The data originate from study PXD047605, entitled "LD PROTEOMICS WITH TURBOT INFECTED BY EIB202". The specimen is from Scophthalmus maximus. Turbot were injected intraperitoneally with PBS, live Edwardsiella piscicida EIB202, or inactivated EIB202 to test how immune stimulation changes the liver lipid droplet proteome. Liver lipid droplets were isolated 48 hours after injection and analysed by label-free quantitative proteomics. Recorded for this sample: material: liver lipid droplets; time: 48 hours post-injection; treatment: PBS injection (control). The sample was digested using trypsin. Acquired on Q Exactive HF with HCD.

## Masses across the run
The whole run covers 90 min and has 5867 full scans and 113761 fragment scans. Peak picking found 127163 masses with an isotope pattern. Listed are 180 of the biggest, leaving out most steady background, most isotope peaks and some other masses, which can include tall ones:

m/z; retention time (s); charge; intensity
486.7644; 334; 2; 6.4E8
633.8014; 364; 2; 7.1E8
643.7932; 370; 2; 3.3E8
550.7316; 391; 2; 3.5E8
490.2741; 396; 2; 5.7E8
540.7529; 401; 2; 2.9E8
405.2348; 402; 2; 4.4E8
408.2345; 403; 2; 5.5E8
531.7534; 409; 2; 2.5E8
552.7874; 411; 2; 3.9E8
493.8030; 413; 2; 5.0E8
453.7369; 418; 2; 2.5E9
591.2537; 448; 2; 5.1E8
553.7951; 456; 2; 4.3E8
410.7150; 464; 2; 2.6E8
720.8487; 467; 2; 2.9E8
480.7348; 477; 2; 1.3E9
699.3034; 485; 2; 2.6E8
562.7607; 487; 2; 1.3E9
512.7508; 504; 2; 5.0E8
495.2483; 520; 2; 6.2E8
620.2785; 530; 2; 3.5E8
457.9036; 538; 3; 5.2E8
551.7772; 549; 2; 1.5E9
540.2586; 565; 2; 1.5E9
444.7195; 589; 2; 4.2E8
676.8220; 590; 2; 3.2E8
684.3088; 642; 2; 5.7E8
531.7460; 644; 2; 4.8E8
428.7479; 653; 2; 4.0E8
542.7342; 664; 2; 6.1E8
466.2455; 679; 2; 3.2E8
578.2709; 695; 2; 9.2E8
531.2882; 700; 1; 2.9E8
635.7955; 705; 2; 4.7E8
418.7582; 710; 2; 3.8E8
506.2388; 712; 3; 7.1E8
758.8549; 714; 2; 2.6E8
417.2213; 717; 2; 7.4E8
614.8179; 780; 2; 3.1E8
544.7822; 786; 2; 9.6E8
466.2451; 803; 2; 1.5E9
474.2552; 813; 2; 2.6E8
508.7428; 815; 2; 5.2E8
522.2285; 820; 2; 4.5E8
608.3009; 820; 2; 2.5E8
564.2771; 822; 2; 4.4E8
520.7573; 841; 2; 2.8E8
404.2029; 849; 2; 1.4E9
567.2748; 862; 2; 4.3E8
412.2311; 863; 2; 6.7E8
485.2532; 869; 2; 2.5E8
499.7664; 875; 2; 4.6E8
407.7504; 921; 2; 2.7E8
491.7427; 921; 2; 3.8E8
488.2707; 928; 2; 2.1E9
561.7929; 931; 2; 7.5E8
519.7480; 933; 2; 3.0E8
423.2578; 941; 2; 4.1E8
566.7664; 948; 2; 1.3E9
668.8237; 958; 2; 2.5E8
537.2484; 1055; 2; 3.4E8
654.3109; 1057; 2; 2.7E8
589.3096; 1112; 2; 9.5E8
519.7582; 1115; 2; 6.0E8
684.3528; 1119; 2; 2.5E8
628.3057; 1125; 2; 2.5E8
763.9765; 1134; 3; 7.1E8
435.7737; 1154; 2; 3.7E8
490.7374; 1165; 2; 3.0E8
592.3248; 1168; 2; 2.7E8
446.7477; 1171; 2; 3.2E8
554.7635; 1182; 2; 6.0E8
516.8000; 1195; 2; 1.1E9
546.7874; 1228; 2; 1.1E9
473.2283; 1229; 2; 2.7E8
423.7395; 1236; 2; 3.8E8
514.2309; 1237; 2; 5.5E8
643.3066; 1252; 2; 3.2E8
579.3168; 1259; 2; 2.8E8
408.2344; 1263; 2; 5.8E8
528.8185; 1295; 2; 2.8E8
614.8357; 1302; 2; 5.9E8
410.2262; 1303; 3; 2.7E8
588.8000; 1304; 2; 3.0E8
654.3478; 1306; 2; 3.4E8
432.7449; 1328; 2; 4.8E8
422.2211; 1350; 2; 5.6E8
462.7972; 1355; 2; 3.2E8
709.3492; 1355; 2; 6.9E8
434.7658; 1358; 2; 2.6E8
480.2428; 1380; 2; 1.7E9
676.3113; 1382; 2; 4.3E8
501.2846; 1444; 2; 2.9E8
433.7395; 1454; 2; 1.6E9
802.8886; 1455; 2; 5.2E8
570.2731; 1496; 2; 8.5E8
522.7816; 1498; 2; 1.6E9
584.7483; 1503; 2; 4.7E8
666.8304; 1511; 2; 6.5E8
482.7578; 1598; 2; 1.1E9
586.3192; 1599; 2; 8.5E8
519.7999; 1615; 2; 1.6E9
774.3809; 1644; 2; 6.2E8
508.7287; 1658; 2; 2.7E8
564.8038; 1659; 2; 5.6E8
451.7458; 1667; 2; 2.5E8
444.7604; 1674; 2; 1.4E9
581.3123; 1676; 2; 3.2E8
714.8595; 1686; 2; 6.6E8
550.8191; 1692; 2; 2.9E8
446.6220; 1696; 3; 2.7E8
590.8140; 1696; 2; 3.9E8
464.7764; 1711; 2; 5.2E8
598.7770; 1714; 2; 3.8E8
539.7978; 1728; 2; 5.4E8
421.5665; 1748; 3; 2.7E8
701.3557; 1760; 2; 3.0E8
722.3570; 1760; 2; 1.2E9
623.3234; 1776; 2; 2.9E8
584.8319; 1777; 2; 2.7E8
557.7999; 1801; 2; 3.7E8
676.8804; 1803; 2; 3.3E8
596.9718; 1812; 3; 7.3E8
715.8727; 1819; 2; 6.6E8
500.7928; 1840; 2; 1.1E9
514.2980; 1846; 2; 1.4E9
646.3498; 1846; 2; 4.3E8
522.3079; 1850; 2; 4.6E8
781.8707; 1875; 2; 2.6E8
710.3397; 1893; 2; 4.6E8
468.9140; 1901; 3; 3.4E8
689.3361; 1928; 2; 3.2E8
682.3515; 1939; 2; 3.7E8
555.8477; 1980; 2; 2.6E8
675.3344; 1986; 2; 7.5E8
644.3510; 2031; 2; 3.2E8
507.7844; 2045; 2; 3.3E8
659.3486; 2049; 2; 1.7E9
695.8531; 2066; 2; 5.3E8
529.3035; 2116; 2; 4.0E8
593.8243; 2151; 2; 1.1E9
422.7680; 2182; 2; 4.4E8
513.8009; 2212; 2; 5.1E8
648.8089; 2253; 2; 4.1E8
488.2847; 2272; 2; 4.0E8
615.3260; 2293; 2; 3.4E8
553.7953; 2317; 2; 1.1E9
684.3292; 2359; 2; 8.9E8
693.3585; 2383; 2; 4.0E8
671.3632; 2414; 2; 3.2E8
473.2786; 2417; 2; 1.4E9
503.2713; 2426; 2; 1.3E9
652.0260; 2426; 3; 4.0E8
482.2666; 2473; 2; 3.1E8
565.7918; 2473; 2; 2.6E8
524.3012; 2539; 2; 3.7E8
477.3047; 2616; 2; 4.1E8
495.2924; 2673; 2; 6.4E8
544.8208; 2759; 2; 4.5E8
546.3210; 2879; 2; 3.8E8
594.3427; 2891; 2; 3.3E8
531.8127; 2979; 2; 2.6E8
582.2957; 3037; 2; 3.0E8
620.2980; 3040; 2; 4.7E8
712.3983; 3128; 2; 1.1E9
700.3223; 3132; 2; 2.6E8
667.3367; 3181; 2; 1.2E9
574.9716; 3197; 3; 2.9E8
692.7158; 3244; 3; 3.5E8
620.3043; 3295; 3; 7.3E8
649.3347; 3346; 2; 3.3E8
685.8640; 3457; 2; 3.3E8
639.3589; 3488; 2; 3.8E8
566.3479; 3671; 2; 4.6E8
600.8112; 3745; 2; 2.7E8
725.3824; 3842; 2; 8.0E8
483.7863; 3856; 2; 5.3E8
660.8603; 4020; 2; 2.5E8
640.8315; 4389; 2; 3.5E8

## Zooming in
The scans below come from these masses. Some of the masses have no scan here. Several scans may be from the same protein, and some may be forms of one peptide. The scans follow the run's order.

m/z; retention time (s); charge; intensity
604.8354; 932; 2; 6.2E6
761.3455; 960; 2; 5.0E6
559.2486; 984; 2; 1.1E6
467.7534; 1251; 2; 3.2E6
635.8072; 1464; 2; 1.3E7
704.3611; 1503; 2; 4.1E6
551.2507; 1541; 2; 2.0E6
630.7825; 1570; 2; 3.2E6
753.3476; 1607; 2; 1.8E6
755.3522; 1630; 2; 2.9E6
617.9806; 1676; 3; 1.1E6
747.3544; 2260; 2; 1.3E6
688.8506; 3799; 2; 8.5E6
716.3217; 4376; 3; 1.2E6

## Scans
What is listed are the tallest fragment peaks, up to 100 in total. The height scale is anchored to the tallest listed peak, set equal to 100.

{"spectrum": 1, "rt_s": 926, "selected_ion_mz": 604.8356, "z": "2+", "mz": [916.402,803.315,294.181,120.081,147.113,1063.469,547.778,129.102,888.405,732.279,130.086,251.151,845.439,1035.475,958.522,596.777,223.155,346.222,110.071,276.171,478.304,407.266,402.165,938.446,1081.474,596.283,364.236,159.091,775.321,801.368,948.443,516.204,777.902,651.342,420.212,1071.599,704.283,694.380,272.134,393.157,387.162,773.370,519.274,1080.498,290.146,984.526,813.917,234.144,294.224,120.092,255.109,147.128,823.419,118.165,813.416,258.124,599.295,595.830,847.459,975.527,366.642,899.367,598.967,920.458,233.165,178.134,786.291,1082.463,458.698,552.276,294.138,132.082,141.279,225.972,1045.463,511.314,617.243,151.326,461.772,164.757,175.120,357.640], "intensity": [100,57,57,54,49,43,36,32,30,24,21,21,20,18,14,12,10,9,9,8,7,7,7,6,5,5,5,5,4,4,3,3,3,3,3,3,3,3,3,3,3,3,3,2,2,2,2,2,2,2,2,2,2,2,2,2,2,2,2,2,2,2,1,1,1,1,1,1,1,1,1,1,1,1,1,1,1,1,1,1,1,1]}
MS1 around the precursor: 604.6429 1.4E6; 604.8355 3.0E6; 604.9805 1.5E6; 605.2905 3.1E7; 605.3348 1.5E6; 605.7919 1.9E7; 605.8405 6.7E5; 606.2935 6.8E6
Sequences that fit:
1. HLLPSAAVGESK 99%
Protein: 14-3-3 protein epsilon (ywhae1, A0A8D3B5H0)
Assignments: [(110.071, "imm. H"), (129.102, "y1-H2O"), (130.086, "y1-NH3"), (147.113, "y1"), (223.155, "a2"), (234.144, "y2"), (251.151, "b2"), (346.222, "b3-H2O"), (364.236, "b3"), (420.212, "y4"), (519.274, "y5"), (595.830, "parent-H2O(2+)"), (845.439, "y9"), (958.522, "y10"), (975.527, "b10"), (1071.599, "y11")]
Probable second peptide in the scan: DRDESEALFK, charge 2, m/z 605.29; its peaks: b2 272.134, y2 294.181, b3 387.162, y3 407.266, y4 478.304, b4 516.204, y6 694.380, b6 732.279, b7 803.315, y7 823.419, b8 916.402, y8 938.446, b9 1063.469

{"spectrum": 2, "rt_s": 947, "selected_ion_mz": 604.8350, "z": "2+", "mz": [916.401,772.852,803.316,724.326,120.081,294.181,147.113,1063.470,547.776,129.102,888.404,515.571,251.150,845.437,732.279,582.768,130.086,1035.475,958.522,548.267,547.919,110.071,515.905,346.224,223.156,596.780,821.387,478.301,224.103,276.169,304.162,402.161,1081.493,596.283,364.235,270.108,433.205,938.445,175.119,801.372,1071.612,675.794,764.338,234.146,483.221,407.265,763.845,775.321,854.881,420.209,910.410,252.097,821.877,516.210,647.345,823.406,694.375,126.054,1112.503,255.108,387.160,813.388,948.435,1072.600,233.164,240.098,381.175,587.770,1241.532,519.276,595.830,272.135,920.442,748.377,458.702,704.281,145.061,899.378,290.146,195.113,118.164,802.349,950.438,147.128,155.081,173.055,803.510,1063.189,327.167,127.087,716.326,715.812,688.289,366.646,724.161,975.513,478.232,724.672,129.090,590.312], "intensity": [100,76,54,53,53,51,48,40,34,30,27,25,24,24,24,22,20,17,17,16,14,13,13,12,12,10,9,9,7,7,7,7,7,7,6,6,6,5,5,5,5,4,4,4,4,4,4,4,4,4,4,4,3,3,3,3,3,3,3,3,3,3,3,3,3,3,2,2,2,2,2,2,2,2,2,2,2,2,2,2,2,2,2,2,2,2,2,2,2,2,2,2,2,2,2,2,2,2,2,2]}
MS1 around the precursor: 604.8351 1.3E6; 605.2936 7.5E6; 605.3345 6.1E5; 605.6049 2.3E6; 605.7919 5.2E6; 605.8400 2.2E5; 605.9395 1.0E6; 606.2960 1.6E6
Same precursor as scan 1 and at about the same time. Recurring here: scan 1's b10, y1, y2, y4, y5, y9, y10 and y11.
Sequences that fit:
1. HLLPSAAVGESK 99%
Protein: 14-3-3 protein epsilon (ywhae1, A0A8D3B5H0)
Assignments: [(110.071, "imm. H"), (129.102, "y1-H2O"), (130.086, "y1-NH3"), (147.113, "y1"), (223.156, "a2"), (234.146, "y2"), (251.150, "b2"), (346.224, "b3-H2O"), (364.235, "b3"), (420.209, "y4"), (519.276, "y5"), (590.312, "y6"), (595.830, "parent-H2O(2+)"), (748.377, "y8"), (845.437, "y9"), (958.522, "y10"), (975.513, "b10"), (1071.612, "y11")]
Probable second peptide in the scan: DRDESEALFK, charge 2, m/z 605.29; its peaks: b2 272.135, y2 294.181, b3 387.160, y3 407.265, y4 478.301, y6 694.375, b6 732.279, b7 803.316, b8 916.401, y8 938.445, b9 1063.470

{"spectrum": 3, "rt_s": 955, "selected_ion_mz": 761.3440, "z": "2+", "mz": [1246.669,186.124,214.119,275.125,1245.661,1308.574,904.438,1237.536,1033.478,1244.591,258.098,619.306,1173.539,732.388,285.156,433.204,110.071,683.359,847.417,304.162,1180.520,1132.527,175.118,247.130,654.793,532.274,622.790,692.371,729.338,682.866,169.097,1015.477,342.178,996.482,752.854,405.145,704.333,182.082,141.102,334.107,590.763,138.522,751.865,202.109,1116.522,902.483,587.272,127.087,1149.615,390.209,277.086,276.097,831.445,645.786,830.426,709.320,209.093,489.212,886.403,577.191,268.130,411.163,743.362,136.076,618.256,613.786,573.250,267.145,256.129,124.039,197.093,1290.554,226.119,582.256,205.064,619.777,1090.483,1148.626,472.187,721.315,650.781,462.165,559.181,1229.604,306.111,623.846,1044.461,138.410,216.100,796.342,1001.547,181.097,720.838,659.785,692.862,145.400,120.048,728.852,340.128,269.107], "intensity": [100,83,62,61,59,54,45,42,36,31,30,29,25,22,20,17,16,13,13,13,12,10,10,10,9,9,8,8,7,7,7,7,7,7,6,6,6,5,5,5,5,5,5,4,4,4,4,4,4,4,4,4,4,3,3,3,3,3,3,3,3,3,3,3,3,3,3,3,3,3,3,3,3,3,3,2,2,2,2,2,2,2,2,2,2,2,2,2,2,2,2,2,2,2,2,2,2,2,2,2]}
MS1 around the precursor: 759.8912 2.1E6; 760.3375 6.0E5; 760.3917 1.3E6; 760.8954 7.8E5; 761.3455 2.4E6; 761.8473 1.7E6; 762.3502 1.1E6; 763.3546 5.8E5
Sequences that fit:
1. NVAGM[Oxidation]EGDLSVEER 99%
Protein: 14-3-3 protein epsilon (ywhae1, A0A8D3B5H0)
Assignments: [(175.118, "y1"), (186.124, "a2"), (197.093, "b2-NH3"), (205.064, "int. GM[Oxidation]"), (214.119, "b2"), (267.145, "b3-H2O"), (268.130, "b3-NH3"), (277.086, "int. M[Oxidation]E"), (285.156, "b3"), (304.162, "y2"), (334.107, "int. GM[Oxidation]E"), (342.178, "b4"), (405.145, "int. AGM[Oxidation]E"), (433.204, "y3"), (472.187, "b5-NH3"), (489.212, "b5"), (532.274, "y4"), (582.256, "y10-NH3(2+)"), (590.763, "y10(2+)"), (618.256, "b6"), (619.306, "y5"), (622.790, "y12-CH4SO(2+)"), (645.786, "y12-H2O(2+)"), (654.793, "y12(2+)"), (704.333, "y13(2+)"), (732.388, "y6"), (847.417, "y7"), (904.438, "y8"), (1015.477, "y9-H2O"), (1033.478, "y9"), (1116.522, "y10-CH4SO"), (1173.539, "y11-CH4SO"), (1180.520, "y10"), (1237.536, "y11"), (1290.554, "y12-H2O"), (1308.574, "y12")]

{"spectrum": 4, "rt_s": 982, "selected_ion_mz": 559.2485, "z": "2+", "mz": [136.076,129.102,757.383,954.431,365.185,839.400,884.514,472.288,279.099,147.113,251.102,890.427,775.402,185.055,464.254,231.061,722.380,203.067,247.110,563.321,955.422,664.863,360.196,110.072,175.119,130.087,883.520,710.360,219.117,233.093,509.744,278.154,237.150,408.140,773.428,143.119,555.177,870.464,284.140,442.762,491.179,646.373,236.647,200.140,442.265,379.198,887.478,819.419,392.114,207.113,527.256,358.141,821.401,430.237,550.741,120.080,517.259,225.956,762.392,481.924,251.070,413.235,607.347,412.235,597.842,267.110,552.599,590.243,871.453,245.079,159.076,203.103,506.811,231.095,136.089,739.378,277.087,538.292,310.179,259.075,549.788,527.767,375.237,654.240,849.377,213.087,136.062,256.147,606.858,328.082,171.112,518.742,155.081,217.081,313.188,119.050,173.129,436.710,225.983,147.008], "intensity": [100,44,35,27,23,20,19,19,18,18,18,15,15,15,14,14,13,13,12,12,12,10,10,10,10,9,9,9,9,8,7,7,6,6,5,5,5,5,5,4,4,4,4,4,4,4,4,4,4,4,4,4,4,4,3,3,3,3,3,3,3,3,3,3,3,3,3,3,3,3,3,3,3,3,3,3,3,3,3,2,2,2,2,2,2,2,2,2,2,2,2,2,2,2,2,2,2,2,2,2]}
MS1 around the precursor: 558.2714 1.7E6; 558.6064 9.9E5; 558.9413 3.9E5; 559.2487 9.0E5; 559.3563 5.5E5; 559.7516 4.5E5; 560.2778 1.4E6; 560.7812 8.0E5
Sequences that fit:
1. YDEM[Oxidation]VVSMK 99%
Protein: 14-3-3 protein epsilon (ywhae1, A0A8D3B5H0)
Assignments: [(129.102, "y1-H2O"), (130.087, "y1-NH3"), (136.076, "imm. Y"), (147.113, "y1"), (251.102, "a2"), (278.154, "y2"), (279.099, "b2"), (365.185, "y3"), (392.114, "int. DEM[Oxidation]"), (408.140, "b3"), (464.254, "y4"), (491.179, "b4-CH4SO"), (550.741, "parent-NH3(2+)"), (555.177, "b4"), (563.321, "y5"), (590.243, "b5-CH4SO"), (654.240, "b5"), (710.360, "y6"), (775.402, "y7-CH4SO"), (839.400, "y7"), (890.427, "y8-CH4SO"), (954.431, "y8")]

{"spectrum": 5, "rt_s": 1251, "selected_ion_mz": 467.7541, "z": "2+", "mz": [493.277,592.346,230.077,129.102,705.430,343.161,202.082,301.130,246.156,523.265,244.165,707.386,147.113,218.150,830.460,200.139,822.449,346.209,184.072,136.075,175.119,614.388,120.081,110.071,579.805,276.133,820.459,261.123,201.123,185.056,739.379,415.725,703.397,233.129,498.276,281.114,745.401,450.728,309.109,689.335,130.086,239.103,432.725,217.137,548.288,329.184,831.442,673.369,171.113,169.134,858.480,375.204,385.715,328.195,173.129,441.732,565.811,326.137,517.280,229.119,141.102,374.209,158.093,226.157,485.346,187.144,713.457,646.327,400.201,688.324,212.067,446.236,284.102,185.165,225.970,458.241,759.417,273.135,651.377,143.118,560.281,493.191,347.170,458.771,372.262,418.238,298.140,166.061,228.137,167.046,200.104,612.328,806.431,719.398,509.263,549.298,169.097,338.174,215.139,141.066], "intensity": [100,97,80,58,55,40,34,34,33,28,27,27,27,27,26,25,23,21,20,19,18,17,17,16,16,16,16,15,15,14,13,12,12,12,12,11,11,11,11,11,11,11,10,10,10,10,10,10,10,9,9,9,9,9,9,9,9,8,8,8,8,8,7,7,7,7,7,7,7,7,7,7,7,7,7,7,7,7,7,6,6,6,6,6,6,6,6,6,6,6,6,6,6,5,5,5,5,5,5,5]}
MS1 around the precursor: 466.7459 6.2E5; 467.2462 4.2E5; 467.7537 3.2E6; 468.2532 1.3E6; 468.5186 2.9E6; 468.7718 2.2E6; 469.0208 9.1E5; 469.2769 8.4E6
Sequences that fit:
1. NDLVFQAK 99%
Protein: 14-3-3 protein epsilon (ywhae1, A0A8D3B5H0)
Assignments: [(120.081, "imm. F"), (129.102, "y1-H2O"), (130.086, "y1-NH3"), (147.113, "y1"), (200.139, "y2-H2O"), (201.123, "y2-NH3"), (202.082, "a2"), (212.067, "b2-H2O"), (218.150, "y2"), (230.077, "b2"), (326.137, "b3-NH3"), (328.195, "y3-H2O"), (329.184, "y3-NH3"), (343.161, "b3"), (346.209, "y3"), (347.170, "int. FQA"), (375.204, "int. VFQ"), (493.277, "y4"), (592.346, "y5"), (705.430, "y6"), (820.459, "y7")]

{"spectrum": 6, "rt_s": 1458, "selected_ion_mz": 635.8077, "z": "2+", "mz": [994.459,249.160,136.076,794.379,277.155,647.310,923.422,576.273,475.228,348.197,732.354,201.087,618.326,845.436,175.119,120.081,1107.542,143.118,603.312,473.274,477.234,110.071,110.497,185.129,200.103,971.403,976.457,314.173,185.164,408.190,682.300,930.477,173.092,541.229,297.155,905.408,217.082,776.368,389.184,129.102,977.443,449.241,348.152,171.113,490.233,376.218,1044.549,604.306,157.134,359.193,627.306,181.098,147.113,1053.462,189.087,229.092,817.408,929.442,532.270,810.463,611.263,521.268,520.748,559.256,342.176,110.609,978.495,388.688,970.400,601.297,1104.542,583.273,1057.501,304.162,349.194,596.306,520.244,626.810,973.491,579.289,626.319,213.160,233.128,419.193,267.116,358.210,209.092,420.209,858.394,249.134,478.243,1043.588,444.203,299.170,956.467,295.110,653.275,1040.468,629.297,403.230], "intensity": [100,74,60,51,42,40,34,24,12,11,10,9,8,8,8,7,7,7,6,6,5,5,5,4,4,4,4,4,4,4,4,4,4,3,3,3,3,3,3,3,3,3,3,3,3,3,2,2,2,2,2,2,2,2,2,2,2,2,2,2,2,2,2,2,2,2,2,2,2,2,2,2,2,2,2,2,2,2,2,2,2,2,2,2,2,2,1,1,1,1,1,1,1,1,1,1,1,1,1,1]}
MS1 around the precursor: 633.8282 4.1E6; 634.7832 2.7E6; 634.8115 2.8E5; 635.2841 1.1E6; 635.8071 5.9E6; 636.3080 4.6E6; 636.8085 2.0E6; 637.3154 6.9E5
Sequences that fit:
1. YLAEFATGNER 99%
Protein: 14-3-3 protein epsilon (ywhae1, A0A8D3B5H0)
Assignments: [(120.081, "imm. F"), (136.076, "imm. Y"), (157.134, "int. LA-CO"), (173.092, "int. AT"), (175.119, "y1"), (185.129, "int. LA"), (201.087, "int. AE"), (249.160, "a2"), (277.155, "b2"), (304.162, "y2"), (314.173, "int. LAE"), (388.688, "y7-H2O(2+)"), (389.184, "y7-NH3(2+)"), (419.193, "int. AEFA"), (449.241, "a4"), (475.228, "y4"), (477.234, "b4"), (576.273, "y5"), (629.297, "y6-H2O"), (647.310, "y6"), (776.368, "y7-H2O"), (794.379, "y7"), (905.408, "y8-H2O"), (923.422, "y8"), (976.457, "y9-H2O"), (994.459, "y9"), (1107.542, "y10")]

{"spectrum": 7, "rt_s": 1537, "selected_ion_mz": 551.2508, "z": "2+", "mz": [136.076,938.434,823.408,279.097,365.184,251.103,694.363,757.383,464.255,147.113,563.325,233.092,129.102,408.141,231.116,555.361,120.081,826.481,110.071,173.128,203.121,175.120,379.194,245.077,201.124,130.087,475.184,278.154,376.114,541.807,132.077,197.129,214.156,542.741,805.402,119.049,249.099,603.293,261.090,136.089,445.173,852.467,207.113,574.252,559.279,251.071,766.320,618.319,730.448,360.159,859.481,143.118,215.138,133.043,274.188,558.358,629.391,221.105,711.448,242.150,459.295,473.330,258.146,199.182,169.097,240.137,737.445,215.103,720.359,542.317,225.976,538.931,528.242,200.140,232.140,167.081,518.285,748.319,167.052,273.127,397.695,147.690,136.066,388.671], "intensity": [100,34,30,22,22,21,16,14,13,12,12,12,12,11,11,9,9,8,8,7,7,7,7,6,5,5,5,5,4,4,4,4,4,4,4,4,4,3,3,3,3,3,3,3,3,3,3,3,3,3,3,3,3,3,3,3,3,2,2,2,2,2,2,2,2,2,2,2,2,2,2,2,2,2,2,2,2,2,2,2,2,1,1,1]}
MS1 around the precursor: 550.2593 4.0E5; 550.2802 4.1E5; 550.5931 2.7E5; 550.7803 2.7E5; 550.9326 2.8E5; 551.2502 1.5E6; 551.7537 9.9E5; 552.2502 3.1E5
Relative to scan 4, this peptide measures about 16.00 Da lighter. Recurring here: that scan's b2, b3, y1, y2, y3, y4 and y5. Moved by the same mass: that scan's y6 to 694.363, y7 to 823.408, y8 to 938.434.
Sequences that fit:
1. YDEMVVSMK 99%
Protein: 14-3-3 protein epsilon (ywhae1, A0A8D3B5H0)
Assignments: [(129.102, "y1-H2O"), (130.087, "y1-NH3"), (136.076, "imm. Y"), (147.113, "y1"), (203.121, "int. MV-CO"), (231.116, "int. MV"), (245.077, "int. DE"), (251.103, "a2"), (261.090, "b2-H2O"), (278.154, "y2"), (279.097, "b2"), (360.159, "int. EMV"), (365.184, "y3"), (408.141, "b3"), (464.255, "y4"), (475.184, "int. DEMV"), (542.741, "parent-NH3(2+)"), (563.325, "y5"), (694.363, "y6"), (805.402, "y7-H2O"), (823.408, "y7"), (938.434, "y8")]

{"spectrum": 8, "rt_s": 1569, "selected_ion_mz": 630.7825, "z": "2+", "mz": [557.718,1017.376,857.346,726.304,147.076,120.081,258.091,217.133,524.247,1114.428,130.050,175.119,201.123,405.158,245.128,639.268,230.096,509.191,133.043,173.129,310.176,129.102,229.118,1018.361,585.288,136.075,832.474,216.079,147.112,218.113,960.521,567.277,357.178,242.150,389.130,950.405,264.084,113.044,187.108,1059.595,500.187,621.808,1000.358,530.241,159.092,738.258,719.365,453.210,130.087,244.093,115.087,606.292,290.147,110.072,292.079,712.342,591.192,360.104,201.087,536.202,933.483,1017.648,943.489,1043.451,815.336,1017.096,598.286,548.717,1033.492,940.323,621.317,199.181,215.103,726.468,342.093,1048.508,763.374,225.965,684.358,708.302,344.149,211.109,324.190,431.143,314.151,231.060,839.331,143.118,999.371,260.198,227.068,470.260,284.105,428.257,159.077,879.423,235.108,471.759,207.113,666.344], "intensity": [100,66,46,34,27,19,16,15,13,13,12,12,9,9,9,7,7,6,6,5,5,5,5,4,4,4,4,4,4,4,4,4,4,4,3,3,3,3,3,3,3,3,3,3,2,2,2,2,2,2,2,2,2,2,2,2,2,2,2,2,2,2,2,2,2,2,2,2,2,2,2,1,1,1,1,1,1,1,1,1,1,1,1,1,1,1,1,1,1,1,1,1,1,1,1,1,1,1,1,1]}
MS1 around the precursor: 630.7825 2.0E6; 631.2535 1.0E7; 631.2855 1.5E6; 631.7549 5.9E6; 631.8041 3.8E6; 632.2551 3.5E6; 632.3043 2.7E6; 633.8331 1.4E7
Sequences that fit:
1. EVLQDVEDDAQ 90%
Protein: 14-3-3 protein epsilon (ywhae1, A0A8D3B5H0)
Assignments: [(130.050, "y1-NH3"), (147.076, "y1"), (201.087, "y2-NH3"), (201.123, "a2"), (211.109, "b2-H2O"), (218.113, "y2"), (229.118, "b2"), (324.190, "b3-H2O"), (431.143, "y4-NH3"), (470.260, "b4"), (567.277, "b5-H2O"), (585.288, "b5"), (666.344, "b6-H2O"), (684.358, "b6"), (1043.451, "b9")]
Probable second peptide in the scan: FPC[Carbamidomethyl]MSDAYDR, charge 2, m/z 631.25; its peaks: y1 175.119, b2 245.128, y2 290.147, b3 405.158, y3 453.210, y4 524.247, b4 536.202, y6 726.304, b6 738.258, y7 857.346, y8 1017.376, y9 1114.428

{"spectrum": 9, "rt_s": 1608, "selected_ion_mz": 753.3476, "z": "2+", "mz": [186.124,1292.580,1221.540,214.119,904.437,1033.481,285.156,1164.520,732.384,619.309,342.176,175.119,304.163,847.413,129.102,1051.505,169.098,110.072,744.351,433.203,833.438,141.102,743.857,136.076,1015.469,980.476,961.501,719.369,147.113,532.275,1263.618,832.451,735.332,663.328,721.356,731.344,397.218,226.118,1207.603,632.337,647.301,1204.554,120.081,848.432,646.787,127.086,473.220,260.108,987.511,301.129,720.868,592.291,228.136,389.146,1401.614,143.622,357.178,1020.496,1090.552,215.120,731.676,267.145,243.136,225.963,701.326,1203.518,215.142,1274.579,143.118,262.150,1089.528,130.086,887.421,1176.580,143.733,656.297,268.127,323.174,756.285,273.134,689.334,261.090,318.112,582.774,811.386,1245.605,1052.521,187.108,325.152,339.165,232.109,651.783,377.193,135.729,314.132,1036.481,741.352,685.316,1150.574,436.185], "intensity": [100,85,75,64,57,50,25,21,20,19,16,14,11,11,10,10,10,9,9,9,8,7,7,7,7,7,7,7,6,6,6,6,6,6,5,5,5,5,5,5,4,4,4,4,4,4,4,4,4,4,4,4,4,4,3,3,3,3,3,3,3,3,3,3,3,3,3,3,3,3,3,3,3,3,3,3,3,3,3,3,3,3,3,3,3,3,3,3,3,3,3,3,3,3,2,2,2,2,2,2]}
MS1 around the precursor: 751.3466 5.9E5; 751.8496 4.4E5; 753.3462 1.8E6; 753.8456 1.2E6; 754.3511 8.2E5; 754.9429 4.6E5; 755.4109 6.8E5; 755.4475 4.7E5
Against scan 3, the neutral mass is about 15.99 Da lighter. Recurring here: scan 3's y2, y3, y4, y5, y6, y7, y8 and y9. Shifted by that mass, divided by the ion's charge: scan 3's b5 to 473.220, y10 to 1164.520, y10(2+) to 582.774, y11 to 1221.540, y12 to 1292.580.
Sequences that fit:
1. NVAGMEGDLSVEER 99%
Protein: 14-3-3 protein epsilon (ywhae1, A0A8D3B5H0)
Assignments: [(169.098, "int. SV-H2O"), (175.119, "y1"), (186.124, "a2"), (187.108, "int. SV"), (214.119, "b2"), (215.120, "b2 M+1"), (228.136, "int. VAG"), (260.108, "int. AGM"), (261.090, "int. ME"), (267.145, "b3-H2O"), (268.127, "b3-NH3"), (285.156, "b3"), (304.163, "y2"), (318.112, "int. GME"), (325.152, "b4-NH3"), (342.176, "b4"), (389.146, "int. AGME"), (433.203, "y3"), (473.220, "b5"), (532.275, "y4"), (582.774, "y10(2+)"), (619.309, "y5"), (646.787, "y12(2+)"), (732.384, "y6"), (744.351, "parent-H2O(2+)"), (756.285, "b8-H2O"), (847.413, "y7"), (887.421, "y8-NH3"), (904.437, "y8"), (1015.469, "y9-H2O"), (1033.481, "y9"), (1164.520, "y10"), (1203.518, "y11-H2O"), (1221.540, "y11"), (1274.579, "y12-H2O"), (1292.580, "y12")]

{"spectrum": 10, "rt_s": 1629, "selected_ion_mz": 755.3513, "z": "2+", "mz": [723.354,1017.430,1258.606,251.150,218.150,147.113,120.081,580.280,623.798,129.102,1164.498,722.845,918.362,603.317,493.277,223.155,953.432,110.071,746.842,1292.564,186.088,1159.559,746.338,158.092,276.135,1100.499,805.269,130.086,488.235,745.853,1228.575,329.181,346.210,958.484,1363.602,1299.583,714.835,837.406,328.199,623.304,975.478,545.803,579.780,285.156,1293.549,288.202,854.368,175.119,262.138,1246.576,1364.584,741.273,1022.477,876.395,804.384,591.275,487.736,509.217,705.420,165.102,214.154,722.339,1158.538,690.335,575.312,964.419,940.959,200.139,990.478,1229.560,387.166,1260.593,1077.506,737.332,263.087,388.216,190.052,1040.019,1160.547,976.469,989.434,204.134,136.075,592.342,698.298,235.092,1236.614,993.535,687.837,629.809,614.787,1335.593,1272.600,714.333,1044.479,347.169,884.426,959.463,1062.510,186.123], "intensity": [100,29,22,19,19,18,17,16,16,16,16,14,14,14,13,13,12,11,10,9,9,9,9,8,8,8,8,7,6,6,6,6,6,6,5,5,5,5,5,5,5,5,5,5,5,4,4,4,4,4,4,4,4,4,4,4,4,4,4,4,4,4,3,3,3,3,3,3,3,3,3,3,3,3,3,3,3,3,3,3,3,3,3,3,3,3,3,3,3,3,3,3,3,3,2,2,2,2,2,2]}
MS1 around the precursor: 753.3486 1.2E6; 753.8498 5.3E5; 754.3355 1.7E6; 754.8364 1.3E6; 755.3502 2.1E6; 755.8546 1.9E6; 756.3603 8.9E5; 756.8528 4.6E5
Compared with scan 5, this peptide measures about 575.19 Da heavier. The peaks in common include scan 5's y1, y2, y3, y4, y5 and y6. Moved by the same mass: that scan's b2 to 805.269 (b6 here), b3 to 918.362 (b7 here).
Sequences that fit:
1. [Acetyl]-M[Oxidation]DDRNDLVFQAK 99%
Protein: 14-3-3 protein epsilon (ywhae1, A0A8D3B5H0)
Assignments: [(120.081, "imm. F"), (129.102, "y1-H2O"), (130.086, "y1-NH3"), (147.113, "y1"), (190.052, "b1"), (200.139, "y2-H2O"), (218.150, "y2"), (328.199, "y3-H2O"), (329.181, "y3-NH3"), (346.210, "y3"), (347.169, "int. FQA"), (493.277, "y4"), (509.217, "b8(2+)"), (545.803, "y9(2+)"), (575.312, "y5-NH3"), (592.342, "y5"), (603.317, "y10(2+)"), (705.420, "y6"), (723.354, "parent-CH4SO(2+)"), (746.338, "parent-H2O(2+)"), (746.842, "parent-NH3(2+)"), (805.269, "b6"), (854.368, "b7-CH4SO"), (918.362, "b7"), (953.432, "b8-CH4SO"), (989.434, "a8"), (1017.430, "b8"), (1100.499, "b9-CH4SO"), (1164.498, "b9"), (1292.564, "b10"), (1335.593, "a11"), (1363.602, "b11")]

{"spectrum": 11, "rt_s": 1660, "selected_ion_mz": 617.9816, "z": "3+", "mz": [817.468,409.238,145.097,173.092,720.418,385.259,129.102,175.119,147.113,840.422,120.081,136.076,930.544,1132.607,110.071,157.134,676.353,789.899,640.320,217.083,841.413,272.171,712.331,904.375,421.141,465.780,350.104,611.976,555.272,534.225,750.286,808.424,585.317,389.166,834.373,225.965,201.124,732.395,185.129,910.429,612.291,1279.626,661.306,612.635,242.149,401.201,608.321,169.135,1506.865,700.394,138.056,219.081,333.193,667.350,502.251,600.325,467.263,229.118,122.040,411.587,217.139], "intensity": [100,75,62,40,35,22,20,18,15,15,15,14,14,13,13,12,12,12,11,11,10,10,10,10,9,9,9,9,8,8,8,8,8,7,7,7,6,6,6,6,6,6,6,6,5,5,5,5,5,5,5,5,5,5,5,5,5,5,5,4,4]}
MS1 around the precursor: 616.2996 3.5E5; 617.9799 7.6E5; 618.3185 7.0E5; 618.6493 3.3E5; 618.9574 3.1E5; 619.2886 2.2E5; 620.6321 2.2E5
Sequences that fit:
1. TATDLAM[Oxidation]SDLPPTHPIR 99%
Protein: 14-3-3 protein epsilon (ywhae1, A0A8D3B5H0)
Assignments: [(110.071, "imm. H"), (145.097, "a2"), (157.134, "int. LA-CO"), (173.092, "b2"), (175.119, "y1"), (185.129, "int. LA"), (201.124, "int. DL-CO"), (217.083, "int. TD"), (219.081, "int. AM[Oxidation]"), (229.118, "int. DL"), (350.104, "int. M[Oxidation]SD"), (385.259, "y3"), (389.166, "b4"), (401.201, "int. ATDL"), (409.238, "y7(2+)"), (421.141, "int. AM[Oxidation]SD"), (465.780, "y8(2+)"), (502.251, "b5"), (555.272, "b6-H2O"), (611.976, "parent-H2O(3+)"), (640.320, "y11(2+)"), (720.418, "y6"), (732.395, "y13(2+)"), (789.899, "y14(2+)"), (808.424, "y15-CH4SO(2+)"), (817.468, "y7"), (840.422, "y15(2+)"), (904.375, "b9-H2O"), (930.544, "y8"), (1132.607, "y10"), (1279.626, "y11")]

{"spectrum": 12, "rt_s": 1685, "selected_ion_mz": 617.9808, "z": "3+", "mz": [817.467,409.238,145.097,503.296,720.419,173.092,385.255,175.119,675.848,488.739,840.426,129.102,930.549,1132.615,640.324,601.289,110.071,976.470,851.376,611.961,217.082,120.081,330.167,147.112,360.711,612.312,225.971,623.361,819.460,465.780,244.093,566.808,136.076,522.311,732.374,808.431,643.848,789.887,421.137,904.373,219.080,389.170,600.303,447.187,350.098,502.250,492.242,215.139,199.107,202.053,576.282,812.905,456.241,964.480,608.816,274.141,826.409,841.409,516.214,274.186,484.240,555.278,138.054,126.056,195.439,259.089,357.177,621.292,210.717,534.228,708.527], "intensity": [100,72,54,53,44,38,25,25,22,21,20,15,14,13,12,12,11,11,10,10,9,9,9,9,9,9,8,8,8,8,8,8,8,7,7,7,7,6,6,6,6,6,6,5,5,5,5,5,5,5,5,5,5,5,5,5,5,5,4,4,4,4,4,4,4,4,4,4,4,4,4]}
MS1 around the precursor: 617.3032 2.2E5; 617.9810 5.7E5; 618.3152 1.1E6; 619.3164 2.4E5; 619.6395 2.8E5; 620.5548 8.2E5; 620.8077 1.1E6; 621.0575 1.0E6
The same precursor as scan 11 and at about the same time. The peaks in common include that scan's y7, y7(2+), y8, y8(2+), y10, y11(2+), y14(2+) and y15(2+).
Sequences that fit:
1. TATDLAM[Oxidation]SDLPPTHPIR 99%
Protein: 14-3-3 protein epsilon (ywhae1, A0A8D3B5H0)
Assignments: [(110.071, "imm. H"), (145.097, "a2"), (173.092, "b2"), (175.119, "y1"), (199.107, "int. PT"), (217.082, "int. TD"), (219.080, "int. AM[Oxidation]"), (274.141, "b3"), (330.167, "int. TDL"), (350.098, "int. M[Oxidation]SD"), (360.711, "y6(2+)"), (385.255, "y3"), (389.170, "b4"), (409.238, "y7(2+)"), (421.137, "int. AM[Oxidation]SD"), (447.187, "int. DLAM[Oxidation]"), (465.780, "y8(2+)"), (484.240, "b5-H2O"), (502.250, "b5"), (522.311, "y4"), (555.278, "b6-H2O"), (566.808, "y10(2+)"), (612.312, "parent-NH3(3+)"), (623.361, "y5"), (640.324, "y11(2+)"), (643.848, "y12-CH4SO(2+)"), (675.848, "y12(2+)"), (720.419, "y6"), (789.887, "y14(2+)"), (817.467, "y7"), (840.426, "y15(2+)"), (904.373, "b9-H2O"), (930.549, "y8"), (1132.615, "y10")]

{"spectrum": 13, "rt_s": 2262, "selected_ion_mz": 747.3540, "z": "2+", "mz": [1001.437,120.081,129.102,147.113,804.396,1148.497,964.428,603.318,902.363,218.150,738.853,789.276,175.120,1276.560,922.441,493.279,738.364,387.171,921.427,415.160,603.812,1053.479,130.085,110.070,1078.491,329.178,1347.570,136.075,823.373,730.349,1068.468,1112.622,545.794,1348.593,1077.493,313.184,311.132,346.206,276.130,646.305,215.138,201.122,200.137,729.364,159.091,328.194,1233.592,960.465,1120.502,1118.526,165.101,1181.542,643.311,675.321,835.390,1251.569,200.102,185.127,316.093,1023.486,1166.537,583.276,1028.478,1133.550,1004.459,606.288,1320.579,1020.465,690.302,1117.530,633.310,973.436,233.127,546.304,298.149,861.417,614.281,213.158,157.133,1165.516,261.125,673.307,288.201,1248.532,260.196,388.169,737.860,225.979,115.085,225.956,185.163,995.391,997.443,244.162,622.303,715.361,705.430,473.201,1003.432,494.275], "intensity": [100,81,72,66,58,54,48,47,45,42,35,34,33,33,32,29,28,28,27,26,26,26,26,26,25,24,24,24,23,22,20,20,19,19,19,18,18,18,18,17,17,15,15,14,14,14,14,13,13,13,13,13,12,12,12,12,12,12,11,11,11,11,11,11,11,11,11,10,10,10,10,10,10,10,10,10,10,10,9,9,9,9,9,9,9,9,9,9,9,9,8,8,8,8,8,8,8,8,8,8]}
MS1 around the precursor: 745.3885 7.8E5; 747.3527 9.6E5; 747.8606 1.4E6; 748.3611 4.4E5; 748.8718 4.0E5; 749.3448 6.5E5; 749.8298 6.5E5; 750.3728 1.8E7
Relative to scan 10, this peptide measures about 15.99 Da lighter. Shared peaks include that scan's y1, y2, y3, y4, y6, y9(2+) and y10(2+). Shifted by that mass: scan 10's b6 to 789.276, b7 to 902.363, b8 to 1001.437, b9 to 1148.497, b10 to 1276.560.
Sequences that fit:
1. [Acetyl]-MDDRNDLVFQAK 99%
Protein: 14-3-3 protein epsilon (ywhae1, A0A8D3B5H0)
Assignments: [(120.081, "imm. F"), (129.102, "y1-H2O"), (130.085, "y1-NH3"), (147.113, "y1"), (200.137, "y2-H2O"), (201.122, "y2-NH3"), (218.150, "y2"), (329.178, "y3-NH3"), (346.206, "y3"), (493.279, "y4"), (545.794, "y9(2+)"), (603.318, "y10(2+)"), (705.430, "y6"), (738.364, "parent-H2O(2+)"), (738.853, "parent-NH3(2+)"), (789.276, "b6"), (902.363, "b7"), (973.436, "a8"), (1001.437, "b8"), (1120.502, "a9"), (1148.497, "b9"), (1276.560, "b10")]

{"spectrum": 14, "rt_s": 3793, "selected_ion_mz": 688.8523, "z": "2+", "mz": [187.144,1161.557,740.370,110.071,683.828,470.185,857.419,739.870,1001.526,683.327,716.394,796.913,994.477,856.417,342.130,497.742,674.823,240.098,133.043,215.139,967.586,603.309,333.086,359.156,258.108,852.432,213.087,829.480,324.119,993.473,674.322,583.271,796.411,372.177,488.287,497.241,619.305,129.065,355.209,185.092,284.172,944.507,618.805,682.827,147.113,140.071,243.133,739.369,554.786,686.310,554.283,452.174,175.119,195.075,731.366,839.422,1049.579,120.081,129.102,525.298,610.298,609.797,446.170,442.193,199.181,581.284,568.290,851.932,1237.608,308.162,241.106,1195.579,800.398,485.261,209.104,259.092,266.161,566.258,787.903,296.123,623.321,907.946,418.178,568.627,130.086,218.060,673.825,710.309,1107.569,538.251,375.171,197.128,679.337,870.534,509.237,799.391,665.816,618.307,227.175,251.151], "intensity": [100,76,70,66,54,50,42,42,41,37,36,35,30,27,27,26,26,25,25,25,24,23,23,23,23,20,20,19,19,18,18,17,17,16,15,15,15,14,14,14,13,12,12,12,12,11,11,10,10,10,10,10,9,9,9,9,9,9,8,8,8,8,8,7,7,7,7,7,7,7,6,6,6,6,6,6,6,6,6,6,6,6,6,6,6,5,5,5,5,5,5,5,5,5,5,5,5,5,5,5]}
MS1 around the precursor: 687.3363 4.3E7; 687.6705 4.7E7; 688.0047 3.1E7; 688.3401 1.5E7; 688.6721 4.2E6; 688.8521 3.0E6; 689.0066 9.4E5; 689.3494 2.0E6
Sequences that fit:
1. TIC[Carbamidomethyl]GDILDALER with an M+1 precursor 99%
Protein: 14-3-3 protein epsilon (ywhae1, A0A8D3B5H0)
Assignments: [(133.043, "imm. C(cam)"), (175.119, "y1"), (187.144, "a2"), (197.128, "b2-H2O"), (215.139, "b2"), (333.086, "int. C[Carbamidomethyl]GD"), (375.171, "b3"), (446.170, "int. IC[Carbamidomethyl]GD"), (488.287, "y4"), (581.284, "y10(2+)"), (603.309, "y5"), (679.337, "parent-H2O(2+)"), (716.394, "y6"), (829.480, "y7"), (944.507, "y8"), (1001.526, "y9"), (1161.557, "y10")]

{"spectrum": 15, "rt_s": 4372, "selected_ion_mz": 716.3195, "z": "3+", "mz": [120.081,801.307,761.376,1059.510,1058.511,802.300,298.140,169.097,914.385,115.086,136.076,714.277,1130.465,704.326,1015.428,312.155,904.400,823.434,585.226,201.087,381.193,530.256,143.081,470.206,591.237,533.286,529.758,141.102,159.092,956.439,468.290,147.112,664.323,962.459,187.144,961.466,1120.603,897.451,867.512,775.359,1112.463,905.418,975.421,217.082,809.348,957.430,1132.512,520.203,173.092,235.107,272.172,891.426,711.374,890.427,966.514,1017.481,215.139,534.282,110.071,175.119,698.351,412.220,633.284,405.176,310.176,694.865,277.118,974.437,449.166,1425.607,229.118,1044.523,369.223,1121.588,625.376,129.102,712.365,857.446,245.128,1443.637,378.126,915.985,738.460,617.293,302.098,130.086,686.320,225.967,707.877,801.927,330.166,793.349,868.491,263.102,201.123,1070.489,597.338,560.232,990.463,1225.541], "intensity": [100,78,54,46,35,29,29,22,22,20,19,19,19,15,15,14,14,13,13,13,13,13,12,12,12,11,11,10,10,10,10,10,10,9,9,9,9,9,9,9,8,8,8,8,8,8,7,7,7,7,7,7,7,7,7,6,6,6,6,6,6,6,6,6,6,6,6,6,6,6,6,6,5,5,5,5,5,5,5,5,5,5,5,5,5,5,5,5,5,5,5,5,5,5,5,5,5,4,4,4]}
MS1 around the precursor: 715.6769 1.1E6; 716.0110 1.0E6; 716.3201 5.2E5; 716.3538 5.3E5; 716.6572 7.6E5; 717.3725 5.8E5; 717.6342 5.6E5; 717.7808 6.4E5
Sequences that fit:
1. AAFDDAIAELDTLSEDC[Carbamidomethyl]YK 99%
Protein: 14-3-3 protein epsilon (ywhae1, A0A8D3B5H0)
Assignments: [(115.086, "a2"), (120.081, "imm. F"), (129.102, "y1-H2O"), (130.086, "y1-NH3"), (136.076, "imm. Y"), (143.081, "b2"), (147.112, "y1"), (302.098, "int. DDA"), (310.176, "y2"), (312.155, "int. LDT-H2O"), (330.166, "int. LDT"), (378.126, "int. FDD"), (405.176, "b4"), (449.166, "int. AFDD"), (470.206, "y3"), (520.203, "b5"), (585.226, "y4"), (591.237, "b6"), (686.320, "b7-H2O"), (704.326, "b7"), (714.277, "y5"), (775.359, "b8"), (801.307, "y6"), (904.400, "b9"), (914.385, "y7"), (1015.428, "y8"), (1017.481, "b10"), (1112.463, "y9-H2O"), (1130.465, "y9"), (1132.512, "b11"), (1225.541, "y10-H2O"), (1425.607, "y12-H2O"), (1443.637, "y12")]
Probable second peptide in the scan: RNQLLLEFSFWNEPVPR, charge 3, m/z 715.71; its peaks: y1 175.119, y2 272.172, y4 468.290, y5 597.338, b5 625.376, y6 711.374, b6 738.460, y7 897.451, y8 1044.523

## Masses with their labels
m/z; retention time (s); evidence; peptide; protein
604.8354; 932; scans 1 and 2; HLLPSAAVGESK; ywhae1
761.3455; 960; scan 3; NVAGM[Oxidation]EGDLSVEER; ywhae1
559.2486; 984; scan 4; YDEM[Oxidation]VVSMK; ywhae1
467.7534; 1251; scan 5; NDLVFQAK; ywhae1
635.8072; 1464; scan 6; YLAEFATGNER; ywhae1
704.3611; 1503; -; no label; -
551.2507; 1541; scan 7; YDEMVVSMK; ywhae1
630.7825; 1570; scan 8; EVLQDVEDDAQ; ywhae1
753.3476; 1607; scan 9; NVAGMEGDLSVEER; ywhae1
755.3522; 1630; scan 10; [Acetyl]-M[Oxidation]DDRNDLVFQAK; ywhae1
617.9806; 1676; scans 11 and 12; TATDLAM[Oxidation]SDLPPTHPIR; ywhae1
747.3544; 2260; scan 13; [Acetyl]-MDDRNDLVFQAK; ywhae1
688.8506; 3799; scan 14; TIC[Carbamidomethyl]GDILDALER with an M+1 precursor; ywhae1
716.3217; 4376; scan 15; AAFDDAIAELDTLSEDC[Carbamidomethyl]YK; ywhae1

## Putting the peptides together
- Scans 1, 2, 3, 4, 5, 6, 7, 8, 9, 10, 11, 12, 13, 14 and 15: 10 peptides of 14-3-3 protein epsilon (ywhae1, A0A8D3B5H0). These scans cover residues 71-82, 90-112, 165-188, 201-211, 224-240, 267-285 and 315-325 of its 325 residues.